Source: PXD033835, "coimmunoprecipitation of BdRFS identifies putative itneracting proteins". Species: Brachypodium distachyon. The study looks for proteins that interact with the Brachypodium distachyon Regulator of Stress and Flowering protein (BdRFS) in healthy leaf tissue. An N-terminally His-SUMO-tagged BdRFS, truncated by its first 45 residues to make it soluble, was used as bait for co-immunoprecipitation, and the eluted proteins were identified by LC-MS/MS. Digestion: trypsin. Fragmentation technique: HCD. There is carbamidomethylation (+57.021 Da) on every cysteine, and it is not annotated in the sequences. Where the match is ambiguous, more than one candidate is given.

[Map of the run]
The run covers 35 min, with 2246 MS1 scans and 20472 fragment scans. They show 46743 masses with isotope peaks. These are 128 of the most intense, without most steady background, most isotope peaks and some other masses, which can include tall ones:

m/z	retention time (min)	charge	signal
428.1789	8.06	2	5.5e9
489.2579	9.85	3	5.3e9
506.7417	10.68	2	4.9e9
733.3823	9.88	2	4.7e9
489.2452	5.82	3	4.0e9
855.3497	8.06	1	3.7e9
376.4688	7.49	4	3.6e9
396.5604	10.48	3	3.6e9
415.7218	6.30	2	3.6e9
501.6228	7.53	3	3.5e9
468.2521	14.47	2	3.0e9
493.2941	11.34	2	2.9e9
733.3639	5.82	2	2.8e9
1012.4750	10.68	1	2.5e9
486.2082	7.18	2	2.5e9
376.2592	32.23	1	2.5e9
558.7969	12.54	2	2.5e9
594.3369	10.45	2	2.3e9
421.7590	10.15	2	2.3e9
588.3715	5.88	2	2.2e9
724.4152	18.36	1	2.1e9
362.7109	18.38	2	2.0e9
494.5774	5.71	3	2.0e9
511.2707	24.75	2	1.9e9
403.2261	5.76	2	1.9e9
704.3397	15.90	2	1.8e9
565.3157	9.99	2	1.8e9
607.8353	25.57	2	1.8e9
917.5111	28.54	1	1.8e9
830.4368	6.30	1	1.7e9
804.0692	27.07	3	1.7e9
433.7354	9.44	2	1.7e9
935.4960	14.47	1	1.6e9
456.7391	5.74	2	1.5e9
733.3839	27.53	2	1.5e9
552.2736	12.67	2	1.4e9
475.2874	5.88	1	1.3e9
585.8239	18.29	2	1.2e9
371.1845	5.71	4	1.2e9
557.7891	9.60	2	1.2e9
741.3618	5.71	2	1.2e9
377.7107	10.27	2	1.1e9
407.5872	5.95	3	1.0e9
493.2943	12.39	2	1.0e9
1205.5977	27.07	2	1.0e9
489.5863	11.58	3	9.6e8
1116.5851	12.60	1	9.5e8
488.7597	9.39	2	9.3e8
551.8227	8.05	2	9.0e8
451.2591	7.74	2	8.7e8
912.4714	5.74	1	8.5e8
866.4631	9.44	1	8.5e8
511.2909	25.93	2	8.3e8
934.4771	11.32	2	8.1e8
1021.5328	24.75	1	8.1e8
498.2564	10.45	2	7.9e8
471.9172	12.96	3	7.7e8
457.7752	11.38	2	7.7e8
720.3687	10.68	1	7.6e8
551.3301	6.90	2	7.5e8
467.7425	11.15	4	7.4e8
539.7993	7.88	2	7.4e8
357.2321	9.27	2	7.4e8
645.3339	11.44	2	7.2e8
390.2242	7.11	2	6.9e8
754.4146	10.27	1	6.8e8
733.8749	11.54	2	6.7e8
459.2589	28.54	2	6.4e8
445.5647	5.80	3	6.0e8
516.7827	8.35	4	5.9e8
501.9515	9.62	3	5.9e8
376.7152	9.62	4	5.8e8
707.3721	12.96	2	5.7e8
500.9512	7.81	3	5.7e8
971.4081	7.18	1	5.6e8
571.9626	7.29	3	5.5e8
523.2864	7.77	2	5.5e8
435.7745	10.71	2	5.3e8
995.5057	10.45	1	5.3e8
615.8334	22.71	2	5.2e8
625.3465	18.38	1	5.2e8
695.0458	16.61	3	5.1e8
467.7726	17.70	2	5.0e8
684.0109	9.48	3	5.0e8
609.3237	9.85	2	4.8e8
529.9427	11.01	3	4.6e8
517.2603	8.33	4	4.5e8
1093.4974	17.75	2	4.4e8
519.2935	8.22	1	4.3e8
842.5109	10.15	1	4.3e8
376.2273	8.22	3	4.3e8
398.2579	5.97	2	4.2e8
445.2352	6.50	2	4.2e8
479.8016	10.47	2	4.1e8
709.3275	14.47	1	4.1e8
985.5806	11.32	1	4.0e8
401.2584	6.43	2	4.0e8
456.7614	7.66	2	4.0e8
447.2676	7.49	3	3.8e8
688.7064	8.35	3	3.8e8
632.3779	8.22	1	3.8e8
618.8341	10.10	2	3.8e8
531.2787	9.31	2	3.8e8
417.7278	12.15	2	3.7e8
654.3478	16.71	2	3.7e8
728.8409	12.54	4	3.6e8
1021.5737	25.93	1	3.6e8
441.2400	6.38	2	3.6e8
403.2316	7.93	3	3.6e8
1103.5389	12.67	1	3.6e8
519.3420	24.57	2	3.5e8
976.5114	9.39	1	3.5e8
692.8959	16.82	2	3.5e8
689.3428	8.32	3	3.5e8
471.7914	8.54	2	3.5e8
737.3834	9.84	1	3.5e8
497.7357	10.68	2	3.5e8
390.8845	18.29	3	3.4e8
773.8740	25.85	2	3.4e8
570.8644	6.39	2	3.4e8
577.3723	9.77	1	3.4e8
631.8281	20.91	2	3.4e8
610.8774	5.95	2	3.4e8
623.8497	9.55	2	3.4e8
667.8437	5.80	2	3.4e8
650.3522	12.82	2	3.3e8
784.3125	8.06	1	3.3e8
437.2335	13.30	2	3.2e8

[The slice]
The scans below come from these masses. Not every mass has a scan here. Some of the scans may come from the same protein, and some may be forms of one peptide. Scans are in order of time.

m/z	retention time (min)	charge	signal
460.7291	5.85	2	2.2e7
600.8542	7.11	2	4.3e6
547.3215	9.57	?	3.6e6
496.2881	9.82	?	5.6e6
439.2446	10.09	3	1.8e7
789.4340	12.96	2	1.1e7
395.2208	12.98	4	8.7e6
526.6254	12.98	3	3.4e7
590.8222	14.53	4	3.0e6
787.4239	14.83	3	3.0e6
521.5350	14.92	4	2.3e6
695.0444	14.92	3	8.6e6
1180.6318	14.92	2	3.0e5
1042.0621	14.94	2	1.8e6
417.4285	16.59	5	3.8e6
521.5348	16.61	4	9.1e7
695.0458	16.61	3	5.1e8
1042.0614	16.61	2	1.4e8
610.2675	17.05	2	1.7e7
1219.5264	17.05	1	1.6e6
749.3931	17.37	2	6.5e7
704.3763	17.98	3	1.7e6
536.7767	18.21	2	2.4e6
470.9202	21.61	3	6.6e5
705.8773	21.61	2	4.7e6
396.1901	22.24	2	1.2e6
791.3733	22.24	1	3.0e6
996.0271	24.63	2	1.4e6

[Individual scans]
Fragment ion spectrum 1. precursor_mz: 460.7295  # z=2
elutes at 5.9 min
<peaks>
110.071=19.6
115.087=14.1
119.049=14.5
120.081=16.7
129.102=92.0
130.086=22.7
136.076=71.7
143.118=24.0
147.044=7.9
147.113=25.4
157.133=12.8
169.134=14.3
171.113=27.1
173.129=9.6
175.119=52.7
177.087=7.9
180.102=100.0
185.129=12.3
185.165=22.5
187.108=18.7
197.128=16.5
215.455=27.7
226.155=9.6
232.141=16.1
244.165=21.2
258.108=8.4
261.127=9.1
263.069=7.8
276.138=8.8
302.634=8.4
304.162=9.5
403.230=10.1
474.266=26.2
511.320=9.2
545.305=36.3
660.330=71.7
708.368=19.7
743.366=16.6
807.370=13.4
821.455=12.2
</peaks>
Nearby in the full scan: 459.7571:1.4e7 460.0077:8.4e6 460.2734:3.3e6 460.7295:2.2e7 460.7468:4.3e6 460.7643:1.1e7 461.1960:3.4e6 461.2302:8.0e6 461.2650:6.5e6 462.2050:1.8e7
Ions assigned: y1 +R 175.119, y2 +E 304.162, y3 +V 403.230, y4 +A 474.266, y5 +A 545.305, y6 +D 660.330, y7 +M(ox) 807.370, b2 +LM(ox) 261.127, y7-64 743.366, b2-64 197.128, int(DAA) 258.108
Best candidate: LM(ox)DAAVER 0.99
Source protein: Carbonic anhydrase (LOC100834303, A0A0Q3ISW1)

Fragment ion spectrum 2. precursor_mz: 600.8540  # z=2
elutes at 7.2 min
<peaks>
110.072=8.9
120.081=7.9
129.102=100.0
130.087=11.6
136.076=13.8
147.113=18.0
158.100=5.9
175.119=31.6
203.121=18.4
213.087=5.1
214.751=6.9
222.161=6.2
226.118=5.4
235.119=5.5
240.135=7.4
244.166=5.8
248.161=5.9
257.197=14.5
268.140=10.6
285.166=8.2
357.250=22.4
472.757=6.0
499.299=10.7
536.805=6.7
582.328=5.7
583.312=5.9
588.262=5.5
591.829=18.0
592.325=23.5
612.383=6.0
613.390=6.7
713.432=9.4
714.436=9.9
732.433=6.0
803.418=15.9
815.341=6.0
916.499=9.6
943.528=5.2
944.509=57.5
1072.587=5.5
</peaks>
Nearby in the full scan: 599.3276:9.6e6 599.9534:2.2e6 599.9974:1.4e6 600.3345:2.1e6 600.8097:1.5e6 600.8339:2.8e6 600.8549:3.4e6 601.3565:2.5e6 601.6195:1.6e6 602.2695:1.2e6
Ions assigned: y1 +K 147.113, y3 +PL 357.250, y6 +VFE 732.433, y8 +PD 944.509, y8^2 472.757, y9^2 +K 536.805, b2 +KK 257.197, y1-18 129.102, y1-17 130.087, imm. F 120.081
Best candidate: KKPDVFEPLK 0.99
Source protein: Carbonic anhydrase (LOC100834303, A0A0Q3ISW1)

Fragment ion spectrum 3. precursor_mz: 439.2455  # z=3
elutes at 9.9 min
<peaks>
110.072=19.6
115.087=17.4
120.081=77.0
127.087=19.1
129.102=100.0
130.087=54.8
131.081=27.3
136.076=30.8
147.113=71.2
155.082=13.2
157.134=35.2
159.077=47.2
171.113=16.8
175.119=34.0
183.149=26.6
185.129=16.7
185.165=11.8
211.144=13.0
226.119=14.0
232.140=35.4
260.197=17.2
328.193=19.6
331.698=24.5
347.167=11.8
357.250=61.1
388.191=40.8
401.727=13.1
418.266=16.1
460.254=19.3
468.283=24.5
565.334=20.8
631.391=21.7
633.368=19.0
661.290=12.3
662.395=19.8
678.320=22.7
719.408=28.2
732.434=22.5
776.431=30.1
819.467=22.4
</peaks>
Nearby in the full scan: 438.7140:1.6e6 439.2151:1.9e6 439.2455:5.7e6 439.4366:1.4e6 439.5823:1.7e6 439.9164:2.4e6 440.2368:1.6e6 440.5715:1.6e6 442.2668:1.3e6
Compared with scan 2, this peptide measures about 115.02 Da heavier. The peaks in common include that scan's y1, y3 and y6.
Ions assigned: y1 +K 147.113, y2 +L 260.197, y3 +P 357.250, y6 +VFE 732.434, y1-18 129.102, y1-17 130.087, y4-18 468.283, b2-18 226.119, imm. F 120.081
Best candidate: DKKPDVFEPLK 0.99
Source protein: Carbonic anhydrase (LOC100834303, A0A0Q3ISW1)

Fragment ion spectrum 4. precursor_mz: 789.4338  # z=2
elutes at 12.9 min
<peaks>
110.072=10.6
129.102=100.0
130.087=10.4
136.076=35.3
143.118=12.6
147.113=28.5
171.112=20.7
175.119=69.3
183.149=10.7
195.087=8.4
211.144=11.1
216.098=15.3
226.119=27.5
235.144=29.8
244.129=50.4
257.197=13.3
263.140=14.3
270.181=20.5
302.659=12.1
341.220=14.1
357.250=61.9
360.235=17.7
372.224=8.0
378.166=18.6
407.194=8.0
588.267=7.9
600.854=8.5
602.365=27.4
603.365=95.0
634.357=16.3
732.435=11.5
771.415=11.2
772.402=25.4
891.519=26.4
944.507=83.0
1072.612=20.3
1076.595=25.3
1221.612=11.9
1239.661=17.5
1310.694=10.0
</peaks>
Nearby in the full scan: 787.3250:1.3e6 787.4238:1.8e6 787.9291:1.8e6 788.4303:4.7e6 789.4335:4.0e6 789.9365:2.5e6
Compared with scan 3, the neutral mass is about 262.14 Da heavier. Shared peaks include scan 3's y1, y3 and y6.
Ions assigned: y1 +K 147.113, y3 +PL 357.250, y6 +VFE 732.435, y8 +PD 944.507, y9 +K 1072.612, y10^2 +K 600.854, b2 +VY 263.140, b3 +D 378.166, b5 +KK 634.357, b10 1221.612, y1-18 129.102, y1-17 130.087, a2 235.144, int(DKK) 372.224, int(YDK) 407.194, int(PDVFE) 588.267, imm. Y 136.076
Best candidate: VYDKKPDVFEPLK 0.99
Source protein: Carbonic anhydrase (LOC100834303, A0A0Q3ISW1)

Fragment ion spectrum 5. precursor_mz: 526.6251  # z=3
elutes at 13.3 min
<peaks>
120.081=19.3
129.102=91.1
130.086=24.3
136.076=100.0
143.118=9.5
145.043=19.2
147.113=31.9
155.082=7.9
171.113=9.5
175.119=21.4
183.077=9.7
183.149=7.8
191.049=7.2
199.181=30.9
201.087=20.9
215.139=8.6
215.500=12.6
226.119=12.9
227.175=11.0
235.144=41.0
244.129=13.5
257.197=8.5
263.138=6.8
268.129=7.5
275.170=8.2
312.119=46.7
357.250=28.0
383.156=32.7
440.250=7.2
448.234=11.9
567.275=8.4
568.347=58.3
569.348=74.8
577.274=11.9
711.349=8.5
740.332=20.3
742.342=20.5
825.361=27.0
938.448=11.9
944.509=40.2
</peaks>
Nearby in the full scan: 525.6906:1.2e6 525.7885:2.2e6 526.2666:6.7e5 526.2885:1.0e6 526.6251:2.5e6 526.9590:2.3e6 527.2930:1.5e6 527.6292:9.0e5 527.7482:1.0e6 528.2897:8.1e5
Same neutral mass as scan 4, at another charge and at about the same time. Recurring here: that scan's b2, y1, y3 and y8.
Ions assigned: y1 +K 147.113, y3 +PL 357.250, y8 944.509, b2 +VY 263.138, y1-18 129.102, y1-17 130.086, a2 235.144, int(KPDV) 440.250, imm. F 120.081, imm. Y 136.076
Best candidate: VYDKKPDVFEPLK 0.75
Source protein: Carbonic anhydrase (LOC100834303, A0A0Q3ISW1), if the peptide is right

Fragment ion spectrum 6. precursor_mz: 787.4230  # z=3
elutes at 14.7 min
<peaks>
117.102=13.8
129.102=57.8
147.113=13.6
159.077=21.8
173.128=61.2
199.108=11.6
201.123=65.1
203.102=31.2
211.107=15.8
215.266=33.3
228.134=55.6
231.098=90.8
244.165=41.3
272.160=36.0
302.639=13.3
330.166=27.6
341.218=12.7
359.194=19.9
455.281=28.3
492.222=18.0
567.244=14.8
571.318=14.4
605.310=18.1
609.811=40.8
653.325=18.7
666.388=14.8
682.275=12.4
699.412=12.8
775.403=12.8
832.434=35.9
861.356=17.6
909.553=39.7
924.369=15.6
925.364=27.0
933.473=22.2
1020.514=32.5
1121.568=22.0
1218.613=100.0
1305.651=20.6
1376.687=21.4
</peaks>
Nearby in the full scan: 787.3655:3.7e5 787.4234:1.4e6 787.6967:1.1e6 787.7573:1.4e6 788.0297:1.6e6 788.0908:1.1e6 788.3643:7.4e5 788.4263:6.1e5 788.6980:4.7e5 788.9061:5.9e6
Ions assigned: y1 +K 147.113, y2 +P 244.165, y6 571.318, y7 +K 699.412, y9 +PL 909.553, y9^2 455.281, b2 +TE 231.098, b3 +V 330.166, y1-18 129.102, b11-17^2 653.325, a2 203.102
Best candidate: TEVYDKKPDVFEPLKAGQAPK 0.90
Source protein: Carbonic anhydrase (LOC100834303, A0A0Q3ISW1)

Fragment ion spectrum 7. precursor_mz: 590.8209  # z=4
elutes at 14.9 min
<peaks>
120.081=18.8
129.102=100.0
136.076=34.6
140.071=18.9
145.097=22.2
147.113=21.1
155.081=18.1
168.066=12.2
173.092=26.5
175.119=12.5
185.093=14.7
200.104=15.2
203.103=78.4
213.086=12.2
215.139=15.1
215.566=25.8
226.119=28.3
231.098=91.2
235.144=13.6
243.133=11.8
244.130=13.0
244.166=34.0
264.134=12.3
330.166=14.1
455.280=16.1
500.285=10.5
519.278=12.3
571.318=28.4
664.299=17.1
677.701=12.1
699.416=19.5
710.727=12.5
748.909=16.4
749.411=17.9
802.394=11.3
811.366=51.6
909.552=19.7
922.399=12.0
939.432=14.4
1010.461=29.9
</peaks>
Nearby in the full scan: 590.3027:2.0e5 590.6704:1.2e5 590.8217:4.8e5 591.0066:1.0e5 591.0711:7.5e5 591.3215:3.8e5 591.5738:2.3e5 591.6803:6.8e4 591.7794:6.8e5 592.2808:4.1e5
The same neutral mass as scan 6, at another charge and at about the same time. Recurring here: that scan's b2, b3, y1, y2, y6, y7, y9 and y9^2.
Ions assigned: y1 +K 147.113, y2 +P 244.166, y5 +GQA 500.285, y6 +A 571.318, y7 +K 699.416, y9 +PL 909.552, y9^2 455.280, y14^2 748.909, y18^3 677.701, y19^3 +V 710.727, b2 +TE 231.098, b3 +V 330.166, y1-18 129.102, b2-18 213.086, a2 203.103, int(QA) 200.104, int(DK) 244.130, imm. F 120.081, imm. Y 136.076, y14^2 isotope 749.411
Best candidate: TEVYDKKPDVFEPLKAGQAPK 0.90
Source protein: Carbonic anhydrase (LOC100834303, A0A0Q3ISW1)

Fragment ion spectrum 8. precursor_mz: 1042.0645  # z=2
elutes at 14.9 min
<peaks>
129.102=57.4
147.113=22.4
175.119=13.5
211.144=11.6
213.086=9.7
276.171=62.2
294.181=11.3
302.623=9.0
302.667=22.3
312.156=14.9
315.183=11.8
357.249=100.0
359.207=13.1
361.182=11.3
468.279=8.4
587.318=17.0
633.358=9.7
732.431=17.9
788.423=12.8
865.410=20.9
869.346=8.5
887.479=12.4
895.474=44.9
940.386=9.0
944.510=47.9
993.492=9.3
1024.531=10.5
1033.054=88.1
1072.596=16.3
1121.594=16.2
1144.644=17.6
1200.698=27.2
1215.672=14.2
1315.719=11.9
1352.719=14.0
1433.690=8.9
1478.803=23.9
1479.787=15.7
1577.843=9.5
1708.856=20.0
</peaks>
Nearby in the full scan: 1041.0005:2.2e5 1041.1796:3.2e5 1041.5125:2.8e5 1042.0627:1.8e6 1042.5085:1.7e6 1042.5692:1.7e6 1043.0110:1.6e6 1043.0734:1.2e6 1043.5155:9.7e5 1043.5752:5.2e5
Relative to scan 4, the neutral mass is about 505.26 Da heavier. Recurring here: scan 4's y1, y3, y6, y8 and y9.
Ions assigned: y1 +K 147.113, y3 +PL 357.249, y5 +FE 633.358, y6 +V 732.431, y8 +PD 944.510, y9 +K 1072.596, y10 +K 1200.698, y11 +D 1315.719, y12 +Y 1478.803, y13 +V 1577.843, b2 +FK 276.171, y1-18 129.102, y4-18 468.279, y15-18^2 895.474, b3-18 359.207, b5-18 587.318, b7-18 865.410, b8-18 993.492, b9-18 1121.594, b14-18 1708.856, prec-18^2 1033.054, int(PL) 211.144, int(PD) 213.086, int(PDV) 312.156
Best candidate: FKTEVYDKKPDVFEPLK 0.99
Source protein: Carbonic anhydrase (LOC100834303, A0A0Q3ISW1)

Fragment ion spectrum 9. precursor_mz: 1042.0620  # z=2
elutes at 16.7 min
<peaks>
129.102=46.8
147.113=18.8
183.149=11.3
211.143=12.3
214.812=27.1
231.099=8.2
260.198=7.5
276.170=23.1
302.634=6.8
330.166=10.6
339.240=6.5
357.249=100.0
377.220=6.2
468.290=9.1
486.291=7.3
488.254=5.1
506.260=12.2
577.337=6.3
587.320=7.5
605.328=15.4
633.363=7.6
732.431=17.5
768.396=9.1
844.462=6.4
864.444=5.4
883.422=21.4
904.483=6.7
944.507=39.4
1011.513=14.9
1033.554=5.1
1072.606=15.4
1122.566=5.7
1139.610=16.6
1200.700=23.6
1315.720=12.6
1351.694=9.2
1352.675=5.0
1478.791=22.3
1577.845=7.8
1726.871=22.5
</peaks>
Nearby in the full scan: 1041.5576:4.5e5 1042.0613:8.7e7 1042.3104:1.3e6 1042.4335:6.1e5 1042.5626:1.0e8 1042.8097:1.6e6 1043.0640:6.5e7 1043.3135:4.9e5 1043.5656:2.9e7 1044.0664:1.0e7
The same precursor as scan 8, but 2 min later. Recurring here: scan 8's y5, y6, y8, y9, y10, y11, y12 and y13.
Ions assigned: y1 +K 147.113, y2 +L 260.198, y3 +P 357.249, y4 +E 486.291, y5 +F 633.363, y6 +V 732.431, y8 +PD 944.507, y9 +K 1072.606, y10 +K 1200.700, y11 +D 1315.720, y12 +Y 1478.791, y13 +V 1577.845, y15^2 +TE 904.483, b2 +FK 276.170, b3 +T 377.220, b4 +E 506.260, b5 +V 605.328, b6 +Y 768.396, b7 +D 883.422, b8 +K 1011.513, b9 +K 1139.610, b11 +PD 1351.694, b14 +VFE 1726.871, y1-18 129.102, y3-18 339.240, b4-18 488.254, b5-18 587.320, a5 577.337, prec-17^2 1033.554, int(PL-28) 183.149, int(PL) 211.143, int(TE) 231.099, int(TEV) 330.166
Best candidate: FKTEVYDKKPDVFEPLK 0.99
Source protein: Carbonic anhydrase (LOC100834303, A0A0Q3ISW1)

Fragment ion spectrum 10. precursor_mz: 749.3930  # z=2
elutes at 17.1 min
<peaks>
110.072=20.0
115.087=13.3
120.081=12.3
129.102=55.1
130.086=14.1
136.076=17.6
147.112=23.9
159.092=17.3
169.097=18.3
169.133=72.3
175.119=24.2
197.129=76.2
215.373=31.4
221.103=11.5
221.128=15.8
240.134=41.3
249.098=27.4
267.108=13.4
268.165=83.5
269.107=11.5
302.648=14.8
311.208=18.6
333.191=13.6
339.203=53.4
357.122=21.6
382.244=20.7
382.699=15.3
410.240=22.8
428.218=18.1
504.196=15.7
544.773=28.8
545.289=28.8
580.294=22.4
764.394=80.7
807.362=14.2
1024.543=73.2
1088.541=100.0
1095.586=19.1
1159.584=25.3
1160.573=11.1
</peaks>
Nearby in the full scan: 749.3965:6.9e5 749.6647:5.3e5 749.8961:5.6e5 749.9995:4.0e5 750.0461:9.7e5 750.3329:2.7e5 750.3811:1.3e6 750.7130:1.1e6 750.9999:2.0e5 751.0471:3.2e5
Ions assigned: y1 +R 175.119, y7 807.362, y10 +PAL 1088.541, y10^2 544.773, y11 +A 1159.584, y11^2 580.294, b3 +AAP 240.134, b4 +V 339.203, b5 +A 410.240, y10-64 1024.543, y11-64 1095.586, a2 115.087, a4 311.208, a5 382.244, int(APV) 268.165
Best candidate: AAPVAPALM(ox)DAAVER 0.80
Source protein: Carbonic anhydrase (LOC100834303, A0A0Q3ISW1), if the peptide is right

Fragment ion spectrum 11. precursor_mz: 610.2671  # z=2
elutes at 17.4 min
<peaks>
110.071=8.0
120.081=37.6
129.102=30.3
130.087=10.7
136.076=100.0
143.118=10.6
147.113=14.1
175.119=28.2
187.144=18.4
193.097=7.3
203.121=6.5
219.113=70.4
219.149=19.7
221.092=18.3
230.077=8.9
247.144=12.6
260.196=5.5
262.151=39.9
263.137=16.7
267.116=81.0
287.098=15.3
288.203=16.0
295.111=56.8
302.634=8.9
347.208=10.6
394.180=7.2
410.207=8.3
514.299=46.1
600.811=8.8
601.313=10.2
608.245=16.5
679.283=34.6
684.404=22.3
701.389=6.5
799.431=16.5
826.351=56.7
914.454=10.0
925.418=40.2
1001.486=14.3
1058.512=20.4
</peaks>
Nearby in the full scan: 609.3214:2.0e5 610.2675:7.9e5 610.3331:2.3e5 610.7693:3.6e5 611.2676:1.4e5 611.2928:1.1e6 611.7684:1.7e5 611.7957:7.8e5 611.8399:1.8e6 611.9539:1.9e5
Ions assigned: y1 +R 175.119, y2 +S 262.151, y5 +CAD 608.245, y6 +A 679.283, y7 +F 826.351, y8 +V 925.418, b2 +YM 295.111, b3 +V 394.180, a2 267.116, int(FA) 219.113, int(VF-28) 219.149, int(VF) 247.144, imm. F 120.081, imm. Y 136.076
Best candidate: YMVFACADSR 0.99
Source protein: Carbonic anhydrase (LOC100834303, A0A0Q3ISW1)

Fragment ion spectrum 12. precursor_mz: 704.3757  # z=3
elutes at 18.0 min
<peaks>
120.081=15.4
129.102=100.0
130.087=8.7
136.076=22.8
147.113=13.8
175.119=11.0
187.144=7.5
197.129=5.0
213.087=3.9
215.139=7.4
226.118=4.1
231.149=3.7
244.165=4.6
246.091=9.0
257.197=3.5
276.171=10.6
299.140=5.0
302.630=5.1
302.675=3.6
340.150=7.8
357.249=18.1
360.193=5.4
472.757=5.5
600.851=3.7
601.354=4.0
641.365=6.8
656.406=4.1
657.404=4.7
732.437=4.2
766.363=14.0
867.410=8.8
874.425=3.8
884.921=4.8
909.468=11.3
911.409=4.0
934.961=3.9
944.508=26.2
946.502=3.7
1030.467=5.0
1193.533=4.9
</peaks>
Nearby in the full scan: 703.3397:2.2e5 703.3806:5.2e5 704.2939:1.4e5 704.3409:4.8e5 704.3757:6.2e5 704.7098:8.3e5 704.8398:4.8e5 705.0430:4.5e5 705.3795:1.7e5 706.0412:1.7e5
Ions assigned: y1 +K 147.113, y3 +PL 357.249, y6 +VFE 732.437, y8 +PD 944.508, y8^2 472.757, y10^2 +KK 600.851, b2 +FK 276.171, b7 911.409, y1-18 129.102, y1-17 130.087, y15-18^2 909.468, imm. F 120.081, imm. Y 136.076, y10^2 isotope 601.354
Best candidate: FKT(fo)EVYDKKPDVFEPLK 0.35
Source protein: Carbonic anhydrase (LOC100834303, A0A0Q3ISW1), if the peptide is right

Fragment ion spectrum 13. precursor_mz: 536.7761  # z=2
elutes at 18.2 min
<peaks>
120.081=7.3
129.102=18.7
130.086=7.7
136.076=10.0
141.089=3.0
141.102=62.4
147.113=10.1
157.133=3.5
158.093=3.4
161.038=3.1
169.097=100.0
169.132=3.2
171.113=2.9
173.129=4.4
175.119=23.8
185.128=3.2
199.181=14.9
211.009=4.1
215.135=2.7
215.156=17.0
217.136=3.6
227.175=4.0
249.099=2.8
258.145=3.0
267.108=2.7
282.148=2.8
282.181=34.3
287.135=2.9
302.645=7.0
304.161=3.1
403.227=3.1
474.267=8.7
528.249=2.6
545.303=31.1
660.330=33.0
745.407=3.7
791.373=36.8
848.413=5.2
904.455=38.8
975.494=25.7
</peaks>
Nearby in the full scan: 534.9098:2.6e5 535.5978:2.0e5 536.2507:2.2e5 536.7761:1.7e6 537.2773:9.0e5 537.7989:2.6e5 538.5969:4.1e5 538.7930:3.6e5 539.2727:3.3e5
Compared with scan 1, this peptide measures about 152.09 Da heavier. Shared peaks include scan 1's y1, y2, y3, y4, y5 and y6.
Ions assigned: y1 +R 175.119, y2 +E 304.161, y3 +V 403.227, y4 +A 474.267, y5 +A 545.303, y6 +D 660.330, y7 +M 791.373, y8 +L 904.455, y9 +A 975.494, b2 +PA 169.097, b3 +L 282.181, b5 +MD 528.249, y1-17 158.093, y2-17 287.135, a2 141.102, int(AL-28) 157.133, int(AV) 171.113, int(AL) 185.128
Best candidate: PALMDAAVER 0.99
Source protein: Carbonic anhydrase (LOC100834303, A0A0Q3ISW1)

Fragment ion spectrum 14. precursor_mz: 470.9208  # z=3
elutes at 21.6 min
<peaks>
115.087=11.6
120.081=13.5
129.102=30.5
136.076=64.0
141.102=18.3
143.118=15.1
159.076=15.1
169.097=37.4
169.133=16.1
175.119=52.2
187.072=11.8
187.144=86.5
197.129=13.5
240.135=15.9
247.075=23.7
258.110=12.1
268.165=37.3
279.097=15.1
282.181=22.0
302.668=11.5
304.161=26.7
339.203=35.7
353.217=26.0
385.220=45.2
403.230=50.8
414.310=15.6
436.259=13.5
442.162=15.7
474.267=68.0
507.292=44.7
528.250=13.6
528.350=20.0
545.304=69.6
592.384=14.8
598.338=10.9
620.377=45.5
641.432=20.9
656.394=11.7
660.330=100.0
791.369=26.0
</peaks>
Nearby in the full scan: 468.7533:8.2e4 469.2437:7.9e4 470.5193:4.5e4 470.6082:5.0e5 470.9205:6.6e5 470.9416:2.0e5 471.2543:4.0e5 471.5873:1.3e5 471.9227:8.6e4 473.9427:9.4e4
Relative to scan 13, this peptide measures about 338.20 Da heavier. Shared peaks include scan 13's y1, y2, y3, y4, y5, y6 and y7. Moved by the same mass: that scan's b2 to 507.292 (b6 here), b3 to 620.377 (b7 here).
Ions assigned: y1 +R 175.119, y2 +E 304.161, y3 +V 403.230, y4 +A 474.267, y5 +A 545.304, y6 +D 660.330, y7 +M 791.369, b2 +AP 169.097, b3 +V 268.165, b4 +A 339.203, b5 +P 436.259, b6 +A 507.292, b7 +L 620.377, y3-18 385.220, a2 141.102, a7 592.384, int(DA-28) 159.076, int(PV-28) 169.133, int(DA) 187.072, int(PV) 197.129, int(APA) 240.135, int(MD) 247.075, int(DAA) 258.110, int(PAL) 282.181, int(APAL) 353.217, int(PALMD) 528.250
Best candidate: APVAPALMDAAVER 0.98
Source protein: Carbonic anhydrase (LOC100834303, A0A0Q3ISW1)

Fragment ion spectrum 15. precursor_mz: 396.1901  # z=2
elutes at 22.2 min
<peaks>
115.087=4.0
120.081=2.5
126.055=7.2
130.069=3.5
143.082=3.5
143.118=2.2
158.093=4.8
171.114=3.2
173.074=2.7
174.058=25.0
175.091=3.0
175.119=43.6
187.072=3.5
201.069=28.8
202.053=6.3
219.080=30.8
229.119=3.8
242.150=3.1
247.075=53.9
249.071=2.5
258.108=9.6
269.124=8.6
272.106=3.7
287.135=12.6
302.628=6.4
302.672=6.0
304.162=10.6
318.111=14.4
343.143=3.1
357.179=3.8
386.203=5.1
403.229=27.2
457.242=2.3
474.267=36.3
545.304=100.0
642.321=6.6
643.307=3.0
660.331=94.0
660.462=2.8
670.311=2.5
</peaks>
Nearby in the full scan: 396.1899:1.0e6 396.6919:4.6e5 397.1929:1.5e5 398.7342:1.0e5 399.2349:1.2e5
Against scan 13, this peptide measures about 281.17 Da lighter. The peaks in common include scan 13's y1, y2, y3, y4, y5 and y6. Shifted by that mass: that scan's b5 to 247.075 (b2 here).
Ions assigned: y1 +R 175.119, y2 +E 304.162, y3 +V 403.229, y4 +A 474.267, y5 +A 545.304, y6 +D 660.331, b2 +MD 247.075, b3 +A 318.111, y1-17 158.093, y2-17 287.135, y3-17 386.203, y4-17 457.242, y6-18 642.321, y6-17 643.307, a2 219.080, int(AA-28) 115.087, int(AA) 143.082, int(AV-28) 143.118, int(AV) 171.114, int(DA) 187.072, int(VE) 229.119, int(AAV) 242.150, int(DAA) 258.108, int(DAAV) 357.179
Best candidate: MDAAVER 0.99
Source protein: Carbonic anhydrase (LOC100834303, A0A0Q3ISW1)

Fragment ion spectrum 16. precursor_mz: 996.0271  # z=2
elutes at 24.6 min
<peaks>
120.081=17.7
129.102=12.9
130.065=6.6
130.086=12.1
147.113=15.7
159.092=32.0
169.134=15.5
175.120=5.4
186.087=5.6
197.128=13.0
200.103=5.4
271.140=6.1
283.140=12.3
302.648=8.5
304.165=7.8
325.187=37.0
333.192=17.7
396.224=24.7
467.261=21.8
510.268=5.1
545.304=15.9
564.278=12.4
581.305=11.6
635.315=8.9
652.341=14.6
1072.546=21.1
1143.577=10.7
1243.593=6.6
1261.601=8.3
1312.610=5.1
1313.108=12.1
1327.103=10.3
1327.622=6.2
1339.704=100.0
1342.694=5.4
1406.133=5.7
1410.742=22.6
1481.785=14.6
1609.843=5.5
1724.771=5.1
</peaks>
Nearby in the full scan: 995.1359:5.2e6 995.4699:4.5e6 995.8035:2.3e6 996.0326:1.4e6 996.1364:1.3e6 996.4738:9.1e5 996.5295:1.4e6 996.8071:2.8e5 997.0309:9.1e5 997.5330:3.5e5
Compared with scan 14, the neutral mass is about 580.30 Da heavier. Shared peaks include scan 14's y1, y2 and y5.
Ions assigned: y1 +R 175.120, y2 +E 304.165, y5 +AAV 545.304, y10 1072.546, y11 +A 1143.577, y13 +PV 1339.704, y14 +A 1410.742, y15 +A 1481.785, y16 +Q 1609.843, b2 +NA 186.087, b3 +P 283.140, b5 +VQ 510.268, b6 +A 581.305, b7 +A 652.341, b6-17 564.278, b7-17 635.315, int(PV-28) 169.134, int(PV) 197.128, int(QA) 200.103, int(QAA) 271.140, int(PVQ) 325.187, int(APVQ) 396.224, int(PVQAA) 467.261
Best candidate: NAPVQAAPVAPALMDAAVER 0.99
Source protein: Carbonic anhydrase (LOC100834303, A0A0Q3ISW1)

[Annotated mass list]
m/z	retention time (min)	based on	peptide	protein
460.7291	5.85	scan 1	LM(ox)DAAVER	Carbonic anhydrase (A0A0Q3ISW1)
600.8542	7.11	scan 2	KKPDVFEPLK	Carbonic anhydrase (A0A0Q3ISW1)
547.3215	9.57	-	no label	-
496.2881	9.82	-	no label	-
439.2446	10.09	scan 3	DKKPDVFEPLK	Carbonic anhydrase (A0A0Q3ISW1)
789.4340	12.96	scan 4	VYDKKPDVFEPLK	Carbonic anhydrase (A0A0Q3ISW1)
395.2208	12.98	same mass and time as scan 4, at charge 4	VYDKKPDVFEPLK	Carbonic anhydrase (A0A0Q3ISW1)
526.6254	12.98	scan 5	VYDKKPDVFEPLK (uncertain)	Carbonic anhydrase (A0A0Q3ISW1), if the peptide is right
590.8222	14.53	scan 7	TEVYDKKPDVFEPLKAGQAPK	Carbonic anhydrase (A0A0Q3ISW1)
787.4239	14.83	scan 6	TEVYDKKPDVFEPLKAGQAPK	Carbonic anhydrase (A0A0Q3ISW1)
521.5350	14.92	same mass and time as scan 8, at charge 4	FKTEVYDKKPDVFEPLK	Carbonic anhydrase (A0A0Q3ISW1)
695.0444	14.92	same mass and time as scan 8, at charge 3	FKTEVYDKKPDVFEPLK	Carbonic anhydrase (A0A0Q3ISW1)
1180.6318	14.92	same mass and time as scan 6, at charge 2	TEVYDKKPDVFEPLKAGQAPK	Carbonic anhydrase (A0A0Q3ISW1)
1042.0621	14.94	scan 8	FKTEVYDKKPDVFEPLK	Carbonic anhydrase (A0A0Q3ISW1)
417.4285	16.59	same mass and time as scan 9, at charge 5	FKTEVYDKKPDVFEPLK	Carbonic anhydrase (A0A0Q3ISW1)
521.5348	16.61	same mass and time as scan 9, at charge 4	FKTEVYDKKPDVFEPLK	Carbonic anhydrase (A0A0Q3ISW1)
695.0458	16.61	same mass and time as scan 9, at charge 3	FKTEVYDKKPDVFEPLK	Carbonic anhydrase (A0A0Q3ISW1)
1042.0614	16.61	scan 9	FKTEVYDKKPDVFEPLK	Carbonic anhydrase (A0A0Q3ISW1)
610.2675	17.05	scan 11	YMVFACADSR	Carbonic anhydrase (A0A0Q3ISW1)
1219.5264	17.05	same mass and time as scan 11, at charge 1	YMVFACADSR	Carbonic anhydrase (A0A0Q3ISW1)
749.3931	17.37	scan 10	AAPVAPALM(ox)DAAVER (uncertain)	Carbonic anhydrase (A0A0Q3ISW1), if the peptide is right
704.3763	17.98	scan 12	FKT(fo)EVYDKKPDVFEPLK (only a guess)	Carbonic anhydrase (A0A0Q3ISW1), if the peptide is right
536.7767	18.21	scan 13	PALMDAAVER	Carbonic anhydrase (A0A0Q3ISW1)
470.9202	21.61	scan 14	APVAPALMDAAVER	Carbonic anhydrase (A0A0Q3ISW1)
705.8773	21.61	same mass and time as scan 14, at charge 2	APVAPALMDAAVER	Carbonic anhydrase (A0A0Q3ISW1)
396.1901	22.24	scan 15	MDAAVER	Carbonic anhydrase (A0A0Q3ISW1)
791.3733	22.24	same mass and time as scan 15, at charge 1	MDAAVER	Carbonic anhydrase (A0A0Q3ISW1)
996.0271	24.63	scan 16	NAPVQAAPVAPALMDAAVER	Carbonic anhydrase (A0A0Q3ISW1)

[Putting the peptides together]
- Scans 1, 2, 3, 4, 6, 7, 8, 9, 11, 13, 14, 15 and 16: 11 peptides of Carbonic anhydrase (LOC100834303, A0A0Q3ISW1). These scans cover residues 43-62 and 70-102 of its 257 residues. Scans 5, 10 and 12 may belong here too.